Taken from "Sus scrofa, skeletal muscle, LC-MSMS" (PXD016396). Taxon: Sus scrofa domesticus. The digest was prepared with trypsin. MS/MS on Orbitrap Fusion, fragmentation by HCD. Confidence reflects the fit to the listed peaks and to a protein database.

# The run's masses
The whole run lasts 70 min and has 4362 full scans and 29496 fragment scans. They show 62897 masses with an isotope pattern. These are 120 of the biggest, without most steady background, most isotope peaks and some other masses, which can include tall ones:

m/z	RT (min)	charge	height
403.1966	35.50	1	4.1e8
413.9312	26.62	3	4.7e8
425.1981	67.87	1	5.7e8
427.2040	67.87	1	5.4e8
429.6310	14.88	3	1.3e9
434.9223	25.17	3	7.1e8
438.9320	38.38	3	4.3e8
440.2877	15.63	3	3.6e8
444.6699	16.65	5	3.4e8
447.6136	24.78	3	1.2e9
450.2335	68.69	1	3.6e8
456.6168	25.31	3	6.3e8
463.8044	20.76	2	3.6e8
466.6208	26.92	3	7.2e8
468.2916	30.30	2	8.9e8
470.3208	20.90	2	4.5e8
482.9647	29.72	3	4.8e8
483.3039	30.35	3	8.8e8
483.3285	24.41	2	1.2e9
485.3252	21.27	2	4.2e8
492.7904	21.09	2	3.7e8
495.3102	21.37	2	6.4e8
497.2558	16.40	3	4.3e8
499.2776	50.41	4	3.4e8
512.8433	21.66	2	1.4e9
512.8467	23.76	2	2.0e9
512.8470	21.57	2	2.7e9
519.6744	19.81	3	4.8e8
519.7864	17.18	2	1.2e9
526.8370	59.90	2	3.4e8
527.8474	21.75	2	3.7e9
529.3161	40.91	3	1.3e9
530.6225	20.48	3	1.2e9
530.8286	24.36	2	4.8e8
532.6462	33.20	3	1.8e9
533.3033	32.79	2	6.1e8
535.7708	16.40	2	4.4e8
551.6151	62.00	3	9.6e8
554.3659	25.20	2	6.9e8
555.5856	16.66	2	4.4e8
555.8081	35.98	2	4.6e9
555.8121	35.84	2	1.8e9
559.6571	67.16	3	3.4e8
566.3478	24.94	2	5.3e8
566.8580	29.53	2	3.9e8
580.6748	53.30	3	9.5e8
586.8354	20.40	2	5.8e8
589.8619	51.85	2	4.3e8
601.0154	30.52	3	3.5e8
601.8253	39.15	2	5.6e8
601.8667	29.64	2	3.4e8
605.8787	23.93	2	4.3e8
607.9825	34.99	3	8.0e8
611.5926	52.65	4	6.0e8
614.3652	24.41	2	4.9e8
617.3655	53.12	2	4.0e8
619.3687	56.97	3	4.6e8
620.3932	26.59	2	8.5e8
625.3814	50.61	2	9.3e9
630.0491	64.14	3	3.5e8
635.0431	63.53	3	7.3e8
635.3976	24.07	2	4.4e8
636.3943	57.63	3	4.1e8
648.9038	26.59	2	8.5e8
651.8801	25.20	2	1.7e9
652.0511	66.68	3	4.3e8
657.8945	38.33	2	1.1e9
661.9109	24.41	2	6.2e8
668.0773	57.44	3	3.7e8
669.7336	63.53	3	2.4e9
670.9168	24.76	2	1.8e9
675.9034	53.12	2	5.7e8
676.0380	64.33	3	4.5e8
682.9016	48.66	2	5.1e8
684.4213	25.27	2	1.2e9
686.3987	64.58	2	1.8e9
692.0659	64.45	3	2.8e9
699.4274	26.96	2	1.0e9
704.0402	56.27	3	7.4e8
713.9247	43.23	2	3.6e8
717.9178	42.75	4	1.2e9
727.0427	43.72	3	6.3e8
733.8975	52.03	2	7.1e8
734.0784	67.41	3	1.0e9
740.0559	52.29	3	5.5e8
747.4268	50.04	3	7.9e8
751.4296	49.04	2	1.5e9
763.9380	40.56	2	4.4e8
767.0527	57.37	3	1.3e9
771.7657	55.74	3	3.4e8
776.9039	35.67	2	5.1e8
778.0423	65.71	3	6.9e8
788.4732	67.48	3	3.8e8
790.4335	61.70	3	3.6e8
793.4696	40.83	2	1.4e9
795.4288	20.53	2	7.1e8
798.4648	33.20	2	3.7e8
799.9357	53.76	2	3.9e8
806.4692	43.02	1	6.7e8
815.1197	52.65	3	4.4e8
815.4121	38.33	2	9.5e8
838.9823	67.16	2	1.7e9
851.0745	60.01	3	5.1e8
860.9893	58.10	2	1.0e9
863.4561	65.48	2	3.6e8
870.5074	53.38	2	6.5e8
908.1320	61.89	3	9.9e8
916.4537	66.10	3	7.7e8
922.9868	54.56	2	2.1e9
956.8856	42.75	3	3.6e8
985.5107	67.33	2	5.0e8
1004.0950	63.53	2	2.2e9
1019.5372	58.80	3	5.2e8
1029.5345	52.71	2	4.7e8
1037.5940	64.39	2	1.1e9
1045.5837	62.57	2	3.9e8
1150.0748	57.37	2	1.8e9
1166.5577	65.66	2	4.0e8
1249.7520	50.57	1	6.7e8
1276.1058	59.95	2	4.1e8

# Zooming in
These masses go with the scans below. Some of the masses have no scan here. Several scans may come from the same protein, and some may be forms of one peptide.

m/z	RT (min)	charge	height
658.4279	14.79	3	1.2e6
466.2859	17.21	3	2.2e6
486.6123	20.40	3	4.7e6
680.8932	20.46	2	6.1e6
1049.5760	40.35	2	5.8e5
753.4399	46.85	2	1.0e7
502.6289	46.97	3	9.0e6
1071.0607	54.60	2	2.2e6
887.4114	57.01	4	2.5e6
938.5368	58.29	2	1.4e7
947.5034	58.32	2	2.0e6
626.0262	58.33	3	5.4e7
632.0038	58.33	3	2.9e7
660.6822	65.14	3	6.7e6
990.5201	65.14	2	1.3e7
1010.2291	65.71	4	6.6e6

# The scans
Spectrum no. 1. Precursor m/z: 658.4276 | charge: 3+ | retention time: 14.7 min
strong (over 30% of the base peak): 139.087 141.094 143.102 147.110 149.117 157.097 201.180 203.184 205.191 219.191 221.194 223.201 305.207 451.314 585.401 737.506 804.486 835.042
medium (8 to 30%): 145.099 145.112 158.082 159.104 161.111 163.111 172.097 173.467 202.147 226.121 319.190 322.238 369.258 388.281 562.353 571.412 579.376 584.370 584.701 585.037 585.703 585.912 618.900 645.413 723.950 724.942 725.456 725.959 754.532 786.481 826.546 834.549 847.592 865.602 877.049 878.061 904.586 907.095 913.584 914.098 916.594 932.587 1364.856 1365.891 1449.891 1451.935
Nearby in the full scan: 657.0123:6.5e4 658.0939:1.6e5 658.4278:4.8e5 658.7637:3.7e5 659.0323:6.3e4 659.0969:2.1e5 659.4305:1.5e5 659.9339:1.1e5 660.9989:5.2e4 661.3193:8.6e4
Peak labels: none
Best candidate: unidentified

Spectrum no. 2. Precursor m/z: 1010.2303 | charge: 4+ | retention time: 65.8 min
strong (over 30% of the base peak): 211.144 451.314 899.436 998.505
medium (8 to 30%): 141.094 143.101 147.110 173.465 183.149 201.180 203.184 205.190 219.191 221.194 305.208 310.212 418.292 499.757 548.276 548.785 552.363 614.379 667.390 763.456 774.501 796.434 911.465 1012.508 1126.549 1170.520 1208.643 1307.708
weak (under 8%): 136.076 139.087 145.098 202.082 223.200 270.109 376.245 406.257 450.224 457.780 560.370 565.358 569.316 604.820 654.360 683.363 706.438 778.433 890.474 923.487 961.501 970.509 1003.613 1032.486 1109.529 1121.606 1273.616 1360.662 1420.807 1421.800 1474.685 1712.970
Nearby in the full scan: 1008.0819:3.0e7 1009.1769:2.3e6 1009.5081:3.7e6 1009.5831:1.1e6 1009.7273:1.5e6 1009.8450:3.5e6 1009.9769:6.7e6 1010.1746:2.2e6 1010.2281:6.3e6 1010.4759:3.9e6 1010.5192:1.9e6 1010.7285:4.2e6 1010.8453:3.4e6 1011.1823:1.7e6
Peak labels:
Imm-Y 136.08
b1 418.29
y1 451.31
y2 552.36
b2 565.36
y4 706.44
y5 763.46
y6 923.49
b18^2 1170.52
Best candidate: (+304.21)-LFPDGLDQTDMHGDSEYNIMFGPDIC(+57.02)GPGTK(+304.21) with an M+2 precursor
How sure: high

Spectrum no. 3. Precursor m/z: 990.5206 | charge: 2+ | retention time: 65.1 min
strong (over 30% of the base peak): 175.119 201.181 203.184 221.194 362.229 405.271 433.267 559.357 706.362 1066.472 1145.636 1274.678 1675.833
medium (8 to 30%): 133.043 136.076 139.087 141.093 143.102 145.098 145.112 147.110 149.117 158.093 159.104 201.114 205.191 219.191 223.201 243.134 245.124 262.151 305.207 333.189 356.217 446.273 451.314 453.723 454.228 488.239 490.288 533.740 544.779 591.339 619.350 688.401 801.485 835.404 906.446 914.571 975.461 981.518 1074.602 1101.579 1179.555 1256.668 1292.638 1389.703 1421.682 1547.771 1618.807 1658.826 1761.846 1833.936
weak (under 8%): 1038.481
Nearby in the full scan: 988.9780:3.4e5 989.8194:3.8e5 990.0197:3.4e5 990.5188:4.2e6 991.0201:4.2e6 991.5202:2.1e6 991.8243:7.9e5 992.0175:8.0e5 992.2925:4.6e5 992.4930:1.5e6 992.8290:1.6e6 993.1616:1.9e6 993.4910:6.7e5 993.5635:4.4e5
Peak labels:
Imm-C(cam) 133.04
y1-17 158.09
y1 175.12
internal-IE 243.13
y2-17 245.12
y2 262.15
y3 333.19
internal-LIE 356.22
b1 362.23
a2 405.27
b2 433.27
y4 446.27
b3 490.29
y5 559.36
b4 591.34
y6 688.40
b5 706.36
y7 801.49
b6 835.40
b7 906.45
y8 914.57
prec-18^2 981.52
a8 1038.48
b8 1066.47
y9 1074.60
y10 1145.64
b9 1179.56
y11-18 1256.67
y11 1274.68
b10 1292.64
y12 1389.70
b11 1421.68
y14 1547.77
y15 1618.81
Best candidate: (+304.21)-GAGTDEAC(+57.02)LIEILASR
How sure: very high

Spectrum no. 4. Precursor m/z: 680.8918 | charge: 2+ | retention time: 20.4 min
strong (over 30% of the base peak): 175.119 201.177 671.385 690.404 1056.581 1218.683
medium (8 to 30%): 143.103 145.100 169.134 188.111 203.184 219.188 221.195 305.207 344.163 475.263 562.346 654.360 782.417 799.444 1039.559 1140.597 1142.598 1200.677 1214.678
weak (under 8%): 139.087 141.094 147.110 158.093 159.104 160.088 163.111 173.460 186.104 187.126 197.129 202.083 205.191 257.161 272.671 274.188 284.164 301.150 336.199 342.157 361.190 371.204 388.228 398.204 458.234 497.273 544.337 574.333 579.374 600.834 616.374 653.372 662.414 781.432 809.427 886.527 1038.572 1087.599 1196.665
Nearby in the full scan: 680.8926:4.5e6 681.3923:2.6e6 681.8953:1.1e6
Peak labels:
y1-17 158.09
y1 175.12
y2-17 257.16
y2 274.19
internal-VSN 301.15
y6^2 336.20
y3-17 371.20
y3 388.23
internal-PVSN 398.20
y4-17 458.23
y4 475.26
internal-PVSNV 497.27
b2-18 544.34
b2 562.35
y5 574.33
y8^2 616.37
y6-18 653.37
y6-17 654.36
a3 662.41
y6 671.39
b3 690.40
y7-18 781.43
y7-17 782.42
y7 799.44
b5 886.53
b7 1087.60
Best candidate: (+42.01)-SK(+304.21)QPVSNVR
How sure: very high

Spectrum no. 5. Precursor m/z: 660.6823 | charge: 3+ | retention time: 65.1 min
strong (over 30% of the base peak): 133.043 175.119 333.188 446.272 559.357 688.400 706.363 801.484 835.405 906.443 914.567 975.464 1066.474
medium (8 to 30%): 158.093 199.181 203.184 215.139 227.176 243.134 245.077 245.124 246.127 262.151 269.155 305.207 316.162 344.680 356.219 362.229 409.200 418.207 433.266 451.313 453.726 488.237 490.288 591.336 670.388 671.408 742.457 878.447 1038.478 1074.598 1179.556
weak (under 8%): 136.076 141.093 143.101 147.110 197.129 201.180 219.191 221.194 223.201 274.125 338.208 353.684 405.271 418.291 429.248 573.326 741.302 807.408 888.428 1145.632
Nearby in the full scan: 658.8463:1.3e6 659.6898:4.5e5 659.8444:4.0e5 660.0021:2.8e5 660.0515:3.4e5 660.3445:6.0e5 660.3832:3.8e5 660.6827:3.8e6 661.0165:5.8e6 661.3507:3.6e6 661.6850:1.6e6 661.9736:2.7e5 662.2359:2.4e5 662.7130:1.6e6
Same neutral mass as scan 3, in a different charge state and at about the same time. Recurring here: scan 3's y3, y4, y5, y6, y7, y8, y9 and y10.
Peak labels:
Imm-C(cam) 133.04
y1-17 158.09
y1 175.12
internal-LI-28 199.18
internal-IE-28 215.14
internal-LI 227.18
internal-IE 243.13
internal-DE 245.08
y2-17 245.12
y2 262.15
y3-17 316.16
y3 333.19
internal-LIE-18 338.21
internal-LIE 356.22
b1 362.23
a2 405.27
y4-17 429.25
b2 433.27
y4 446.27
b3 490.29
y5 559.36
y10^2 573.33
b4 591.34
y6-18 670.39
y6 688.40
b5 706.36
y7 801.48
b6 835.41
a7 878.45
b7-18 888.43
b7 906.44
y8 914.57
a8 1038.48
b8 1066.47
y9 1074.60
y10 1145.63
b9 1179.56
Best candidate: (+304.21)-GAGTDEAC(+57.02)LIEILASR
How sure: very high

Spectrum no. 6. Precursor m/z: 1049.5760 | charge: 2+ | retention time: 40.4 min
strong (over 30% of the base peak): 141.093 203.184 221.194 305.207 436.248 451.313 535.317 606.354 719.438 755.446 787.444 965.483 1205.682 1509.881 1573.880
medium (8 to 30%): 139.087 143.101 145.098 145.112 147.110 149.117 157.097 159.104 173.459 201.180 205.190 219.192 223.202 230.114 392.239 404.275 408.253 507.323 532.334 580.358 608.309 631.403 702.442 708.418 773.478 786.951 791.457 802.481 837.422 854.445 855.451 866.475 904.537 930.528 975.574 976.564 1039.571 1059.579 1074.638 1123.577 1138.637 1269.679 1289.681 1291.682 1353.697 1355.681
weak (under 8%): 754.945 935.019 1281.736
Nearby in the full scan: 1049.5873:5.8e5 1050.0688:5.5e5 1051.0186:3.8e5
Peak labels:
y2 230.11
b1 392.24
b3 608.31
b5 837.42
b11^2 935.02
b6 965.48
b9 1289.68
Best candidate: (+304.21)-SSETQQPLNFK(+304.21)PN
How sure: very low
Alternative assignments: (+304.21)-RAGFAYRQTYEK(+304.21) - very low
More than one peptide fits the precursor and some of the fragments.

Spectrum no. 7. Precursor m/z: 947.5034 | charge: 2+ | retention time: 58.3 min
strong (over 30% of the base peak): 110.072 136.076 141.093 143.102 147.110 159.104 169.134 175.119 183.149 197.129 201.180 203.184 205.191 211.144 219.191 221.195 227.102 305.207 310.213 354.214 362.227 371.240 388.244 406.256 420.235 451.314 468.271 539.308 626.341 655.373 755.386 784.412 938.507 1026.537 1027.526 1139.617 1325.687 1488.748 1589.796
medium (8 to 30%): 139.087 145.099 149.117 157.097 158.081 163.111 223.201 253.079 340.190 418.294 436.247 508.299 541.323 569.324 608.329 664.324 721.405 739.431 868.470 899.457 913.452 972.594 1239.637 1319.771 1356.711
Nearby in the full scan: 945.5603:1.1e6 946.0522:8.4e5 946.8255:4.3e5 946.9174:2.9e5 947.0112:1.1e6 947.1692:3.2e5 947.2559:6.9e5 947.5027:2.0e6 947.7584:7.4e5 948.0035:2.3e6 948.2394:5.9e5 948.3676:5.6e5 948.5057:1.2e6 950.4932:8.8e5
Peak labels:
Imm-H 110.07
Imm-Y 136.08
y1 175.12
y3-17 354.21
y3 371.24
b1 406.26
y4 508.30
a2 541.32
b2 569.32
b3-18 608.33
b3 626.34
y5 655.37
b4 755.39
y6 784.41
b5 868.47
y7 913.45
prec-18^2 938.51
y8 1026.54
y9 1139.62
b8 1239.64
y11 1325.69
y12 1488.75
Best candidate: (+304.21)-TYGEILEEFHPVR
How sure: very high

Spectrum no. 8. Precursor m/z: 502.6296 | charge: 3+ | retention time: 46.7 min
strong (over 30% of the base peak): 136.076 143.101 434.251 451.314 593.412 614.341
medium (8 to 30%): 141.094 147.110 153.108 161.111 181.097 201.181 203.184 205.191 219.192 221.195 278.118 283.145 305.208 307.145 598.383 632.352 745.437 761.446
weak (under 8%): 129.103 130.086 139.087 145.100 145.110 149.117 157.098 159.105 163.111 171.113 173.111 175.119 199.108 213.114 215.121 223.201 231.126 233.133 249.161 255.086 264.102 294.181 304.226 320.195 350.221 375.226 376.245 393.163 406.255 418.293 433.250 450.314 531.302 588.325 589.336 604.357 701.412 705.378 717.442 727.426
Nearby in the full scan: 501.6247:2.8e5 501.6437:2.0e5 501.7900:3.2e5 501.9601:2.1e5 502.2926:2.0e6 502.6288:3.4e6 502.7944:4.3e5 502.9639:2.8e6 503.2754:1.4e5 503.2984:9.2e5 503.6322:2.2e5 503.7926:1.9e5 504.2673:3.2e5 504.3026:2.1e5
Peak labels:
Imm-Y 136.08
internal-PT-28 171.11
internal-PT-18 181.10
internal-PT 199.11
whole tag 305.21
a1 406.26
b1 434.25
y1 451.31
b2 531.30
y2 598.38
a3 604.36
b3-18 614.34
b3 632.35
a4 717.44
b4-18 727.43
b4 745.44
y3 761.45
Best candidate: (+304.21)-EPTIYFK(+304.21)
How sure: very high

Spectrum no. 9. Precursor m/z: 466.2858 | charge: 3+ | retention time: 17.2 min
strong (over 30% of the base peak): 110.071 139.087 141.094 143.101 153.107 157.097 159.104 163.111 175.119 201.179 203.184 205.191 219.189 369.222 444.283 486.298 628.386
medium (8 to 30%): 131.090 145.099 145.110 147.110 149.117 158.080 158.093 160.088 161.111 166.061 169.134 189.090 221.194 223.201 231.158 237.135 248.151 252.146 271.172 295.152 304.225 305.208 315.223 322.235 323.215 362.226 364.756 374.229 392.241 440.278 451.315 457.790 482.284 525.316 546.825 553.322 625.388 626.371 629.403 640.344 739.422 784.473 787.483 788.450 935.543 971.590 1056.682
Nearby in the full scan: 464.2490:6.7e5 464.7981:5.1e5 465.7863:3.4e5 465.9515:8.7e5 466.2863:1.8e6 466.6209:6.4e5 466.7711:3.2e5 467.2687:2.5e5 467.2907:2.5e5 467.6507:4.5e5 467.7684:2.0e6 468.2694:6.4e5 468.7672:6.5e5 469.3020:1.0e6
Peak labels:
Imm-H 110.07
y1-17 158.09
y1 175.12
b1^2 231.16
b2-17^2 271.17
y2-17 295.15
b6^2 457.79
y4 482.28
b7^2 486.30
y5 553.32
y7 739.42
y9 935.54
b7 971.59
Best candidate: (+304.21)-RPVVSAGLHR with an M+1 precursor
How sure: very high

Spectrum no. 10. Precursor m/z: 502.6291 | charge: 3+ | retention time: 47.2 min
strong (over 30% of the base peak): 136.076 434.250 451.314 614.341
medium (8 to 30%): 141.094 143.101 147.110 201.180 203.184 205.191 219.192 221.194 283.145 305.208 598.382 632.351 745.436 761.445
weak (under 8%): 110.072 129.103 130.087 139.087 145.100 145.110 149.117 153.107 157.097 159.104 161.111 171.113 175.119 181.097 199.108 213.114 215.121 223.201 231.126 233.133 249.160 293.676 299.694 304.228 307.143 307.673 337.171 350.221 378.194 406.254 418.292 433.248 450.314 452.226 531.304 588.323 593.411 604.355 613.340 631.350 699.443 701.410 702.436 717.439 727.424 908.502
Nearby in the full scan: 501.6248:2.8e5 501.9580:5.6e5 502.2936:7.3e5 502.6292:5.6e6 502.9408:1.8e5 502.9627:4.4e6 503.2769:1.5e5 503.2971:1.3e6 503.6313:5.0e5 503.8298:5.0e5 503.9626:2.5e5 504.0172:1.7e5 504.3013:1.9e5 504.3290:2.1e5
Same precursor as scan 8 and at about the same time. The peaks in common include that scan's b1, b2, b3, b4, y1, y2 and y3.
Peak labels:
Imm-Y 136.08
internal-PT-28 171.11
internal-PT-18 181.10
internal-PT 199.11
y2^2 299.69
a1 406.25
b1 434.25
y1 451.31
b2 531.30
y2 598.38
a3 604.36
b3-18 614.34
b3 632.35
a4 717.44
b4-18 727.42
b4 745.44
y3 761.45
b5 908.50
Best candidate: (+304.21)-EPTIYFK(+304.21)
How sure: very high

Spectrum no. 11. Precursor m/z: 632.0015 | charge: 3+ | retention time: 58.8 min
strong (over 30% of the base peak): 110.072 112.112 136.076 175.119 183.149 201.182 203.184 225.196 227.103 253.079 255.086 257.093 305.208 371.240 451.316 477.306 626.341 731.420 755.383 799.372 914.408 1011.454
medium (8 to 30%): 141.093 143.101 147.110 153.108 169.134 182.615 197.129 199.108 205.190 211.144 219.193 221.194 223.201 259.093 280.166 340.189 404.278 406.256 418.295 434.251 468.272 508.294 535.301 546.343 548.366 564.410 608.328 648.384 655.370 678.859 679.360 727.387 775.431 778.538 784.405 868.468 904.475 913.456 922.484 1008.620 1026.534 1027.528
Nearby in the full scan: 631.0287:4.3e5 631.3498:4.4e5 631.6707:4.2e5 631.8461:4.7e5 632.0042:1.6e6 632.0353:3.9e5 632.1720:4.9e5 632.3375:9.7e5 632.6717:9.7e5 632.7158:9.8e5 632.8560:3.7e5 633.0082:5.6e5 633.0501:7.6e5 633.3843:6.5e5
Same neutral mass as scan 7, at another charge and at about the same time. Recurring here: scan 7's b5, y1, y3, y4, y5, y6, y7 and y8.
Peak labels:
Imm-H 110.07
Imm-Y 136.08
y1 175.12
y3 371.24
b1 406.26
y4 508.29
b3-18 608.33
b3 626.34
y5 655.37
a4 727.39
b4 755.38
y6 784.41
b5 868.47
y7 913.46
y8 1026.53
Best candidate: (+304.21)-TYGEILEEFHPVR
How sure: very high

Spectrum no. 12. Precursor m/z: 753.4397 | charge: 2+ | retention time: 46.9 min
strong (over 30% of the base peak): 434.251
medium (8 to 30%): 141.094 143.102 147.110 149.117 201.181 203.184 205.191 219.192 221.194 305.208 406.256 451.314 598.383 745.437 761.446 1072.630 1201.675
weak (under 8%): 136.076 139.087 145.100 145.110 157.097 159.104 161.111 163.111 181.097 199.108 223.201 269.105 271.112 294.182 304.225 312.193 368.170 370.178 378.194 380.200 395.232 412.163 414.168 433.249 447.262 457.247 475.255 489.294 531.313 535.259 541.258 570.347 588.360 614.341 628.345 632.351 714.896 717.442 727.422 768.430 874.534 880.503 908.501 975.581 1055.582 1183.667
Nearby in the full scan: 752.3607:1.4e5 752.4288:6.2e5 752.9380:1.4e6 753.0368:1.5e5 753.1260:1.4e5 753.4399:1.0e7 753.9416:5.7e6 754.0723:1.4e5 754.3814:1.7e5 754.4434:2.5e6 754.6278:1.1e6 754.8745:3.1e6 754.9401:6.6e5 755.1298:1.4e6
Same neutral mass as scan 10, at another charge and at about the same time. Shared peaks include scan 10's b1, b2, b3, b4, b5, y1, y2 and y3.
Peak labels:
Imm-Y 136.08
internal-PT-18 181.10
internal-PT 199.11
internal-PTI-18 294.18
internal-PTI 312.19
a1 406.26
b1 434.25
y1 451.31
internal-PTIY 475.26
b2 531.31
y2 598.38
b3-18 614.34
b3 632.35
a4 717.44
b4-18 727.42
b4 745.44
y3 761.45
y4 874.53
a5 880.50
b5 908.50
y5 975.58
b6 1055.58
y6 1072.63
Best candidate: (+304.21)-EPTIYFK(+304.21)
How sure: very high

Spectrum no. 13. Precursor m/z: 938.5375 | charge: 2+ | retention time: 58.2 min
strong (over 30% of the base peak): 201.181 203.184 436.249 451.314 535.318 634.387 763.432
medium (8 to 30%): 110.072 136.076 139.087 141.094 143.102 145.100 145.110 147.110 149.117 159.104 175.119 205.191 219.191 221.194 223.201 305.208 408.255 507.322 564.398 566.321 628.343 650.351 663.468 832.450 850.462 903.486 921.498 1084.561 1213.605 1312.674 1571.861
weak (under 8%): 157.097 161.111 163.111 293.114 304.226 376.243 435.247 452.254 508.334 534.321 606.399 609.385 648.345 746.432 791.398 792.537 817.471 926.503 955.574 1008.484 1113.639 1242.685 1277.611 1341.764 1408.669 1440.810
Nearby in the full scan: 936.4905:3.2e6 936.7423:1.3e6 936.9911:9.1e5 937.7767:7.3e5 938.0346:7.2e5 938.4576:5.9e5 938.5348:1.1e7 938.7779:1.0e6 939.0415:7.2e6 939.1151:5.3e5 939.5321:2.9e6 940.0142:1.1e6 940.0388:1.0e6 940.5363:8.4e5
Peak labels:
Imm-Y 136.08
internal-YE 293.11
a1 408.26
b1 436.25
y1 451.31
a2 507.32
b2 535.32
y2 564.40
a3 606.40
b3 634.39
y3 663.47
b4 763.43
b5-18 832.45
b5 850.46
b6-18 903.49
b6 921.50
y5 955.57
b7 1084.56
y7 1113.64
b8 1213.61
y8 1242.69
b9 1312.67
y9 1341.76
y10 1440.81
Best candidate: (+304.21)-MVVESAYEVIK(+304.21)
How sure: very high

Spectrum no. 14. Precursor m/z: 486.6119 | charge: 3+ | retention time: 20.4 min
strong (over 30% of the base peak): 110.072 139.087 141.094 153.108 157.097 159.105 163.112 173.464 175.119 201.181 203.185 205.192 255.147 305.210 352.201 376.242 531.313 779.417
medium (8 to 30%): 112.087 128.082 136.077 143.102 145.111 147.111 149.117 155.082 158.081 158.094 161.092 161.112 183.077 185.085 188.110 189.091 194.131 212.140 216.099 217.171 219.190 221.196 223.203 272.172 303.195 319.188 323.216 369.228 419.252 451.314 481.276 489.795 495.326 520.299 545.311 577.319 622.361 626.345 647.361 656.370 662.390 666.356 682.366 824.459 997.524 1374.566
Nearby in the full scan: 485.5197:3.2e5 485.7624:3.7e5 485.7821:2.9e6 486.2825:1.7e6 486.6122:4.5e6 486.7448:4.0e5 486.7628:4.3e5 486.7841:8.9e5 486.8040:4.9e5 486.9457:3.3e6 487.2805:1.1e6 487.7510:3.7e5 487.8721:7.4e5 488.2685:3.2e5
Peak labels:
Imm-R-17 112.09
y1-17 158.09
y1 175.12
y2-17 255.15
y2 272.17
y3-17 352.20
y3 369.23
b7^2 481.28
a2 495.33
b8^2 545.31
b3-17 662.39
y7 682.37
y8 779.42
Best candidate: (+304.21)-AFRPGAGQPPR
How sure: very high

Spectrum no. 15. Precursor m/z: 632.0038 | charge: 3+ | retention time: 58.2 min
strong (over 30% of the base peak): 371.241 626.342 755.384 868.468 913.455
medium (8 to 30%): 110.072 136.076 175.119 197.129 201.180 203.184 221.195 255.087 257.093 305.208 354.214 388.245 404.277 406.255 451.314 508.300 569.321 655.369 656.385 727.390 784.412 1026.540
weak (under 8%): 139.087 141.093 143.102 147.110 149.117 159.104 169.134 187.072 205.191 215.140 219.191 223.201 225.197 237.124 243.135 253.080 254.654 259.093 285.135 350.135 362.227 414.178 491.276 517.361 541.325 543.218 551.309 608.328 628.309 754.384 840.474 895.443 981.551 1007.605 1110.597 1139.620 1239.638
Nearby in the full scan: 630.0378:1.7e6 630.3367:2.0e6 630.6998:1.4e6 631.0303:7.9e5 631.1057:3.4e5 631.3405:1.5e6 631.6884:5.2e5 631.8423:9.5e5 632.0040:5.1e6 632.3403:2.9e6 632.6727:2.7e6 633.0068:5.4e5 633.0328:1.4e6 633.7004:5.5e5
The same neutral mass as scan 7, at another charge and at about the same time. Shared peaks include that scan's y1, y3, y4, y5, y6, y7, y8 and y9.
Peak labels:
Imm-H 110.07
Imm-Y 136.08
internal-PV-28 169.13
y1 175.12
internal-GE 187.07
internal-PV 197.13
internal-EI-28 215.14
internal-EI 243.14
y4^2 254.65
internal-EE 259.09
internal-FH 285.14
internal-YGE 350.14
y3-17 354.21
y3 371.24
b1 406.26
internal-EFH 414.18
y4-17 491.28
y4 508.30
a2 541.33
internal-EEFH 543.22
b2-18 551.31
b2 569.32
b3-18 608.33
b3 626.34
y5 655.37
a4 727.39
b4 755.38
y6 784.41
a5 840.47
b5 868.47
y7-18 895.44
y7 913.46
b6 981.55
y8 1026.54
b7 1110.60
y9 1139.62
b8 1239.64
Best candidate: (+304.21)-TYGEILEEFHPVR
How sure: very high

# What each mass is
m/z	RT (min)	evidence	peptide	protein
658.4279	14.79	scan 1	unknown	-
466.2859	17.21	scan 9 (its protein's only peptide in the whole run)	(+304.21)-RPVVSAGLHR with an M+1 precursor	NDUFC2 (rests on one peptide)
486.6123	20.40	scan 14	(+304.21)-AFRPGAGQPPR	SMPX
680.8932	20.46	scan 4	(+42.01)-SK(+304.21)QPVSNVR	SMPX
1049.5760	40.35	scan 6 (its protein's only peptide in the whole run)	(+304.21)-SSETQQPLNFK(+304.21)PN (only a guess)	Protein cordon-bleu isoform X1 (A0A480EDX6), if the peptide is right (rests on one peptide)
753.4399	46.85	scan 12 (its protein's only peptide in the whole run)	(+304.21)-EPTIYFK(+304.21)	CALR (rests on one peptide)
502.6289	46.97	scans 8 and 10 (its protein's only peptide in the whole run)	(+304.21)-EPTIYFK(+304.21)	CALR (rests on one peptide)
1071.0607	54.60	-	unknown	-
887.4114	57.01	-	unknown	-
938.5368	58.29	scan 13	(+304.21)-MVVESAYEVIK(+304.21)	LDHB
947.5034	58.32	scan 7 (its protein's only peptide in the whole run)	(+304.21)-TYGEILEEFHPVR	NDUFC2 (rests on one peptide)
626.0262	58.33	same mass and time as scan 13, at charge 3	(+304.21)-MVVESAYEVIK(+304.21)	LDHB
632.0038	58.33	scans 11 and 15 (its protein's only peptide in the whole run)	(+304.21)-TYGEILEEFHPVR	NDUFC2 (rests on one peptide)
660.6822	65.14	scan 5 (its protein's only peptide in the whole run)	(+304.21)-GAGTDEAC(+57.02)LIEILASR	Annexin (A0A480XZU6) (rests on one peptide)
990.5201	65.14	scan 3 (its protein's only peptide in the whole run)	(+304.21)-GAGTDEAC(+57.02)LIEILASR	Annexin (A0A480XZU6) (rests on one peptide)
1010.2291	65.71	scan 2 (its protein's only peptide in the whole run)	(+304.21)-LFPDGLDQTDMHGDSEYNIMFGPDIC(+57.02)GPGTK(+304.21) with an M+2 precursor	CALR (rests on one peptide)

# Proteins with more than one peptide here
- Scans 2, 8, 10 and 12: 2 peptides of Calreticulin (CALR, P28491). These scans cover residues 18-24 and 112-142 of its 417 residues.
- Scans 4 and 14: 2 peptides of Small muscular protein (SMPX, Q0MUU2). These scans cover residues 2-10 and 22-32 of its 86 residues.
- Scans 7, 9, 11 and 15: 2 peptides of NADH dehydrogenase [ubiquinone] 1 subunit C2 (NDUFC2, A0A4X1UCN9). These scans cover residues 53-62 and 110-122 of its 122 residues.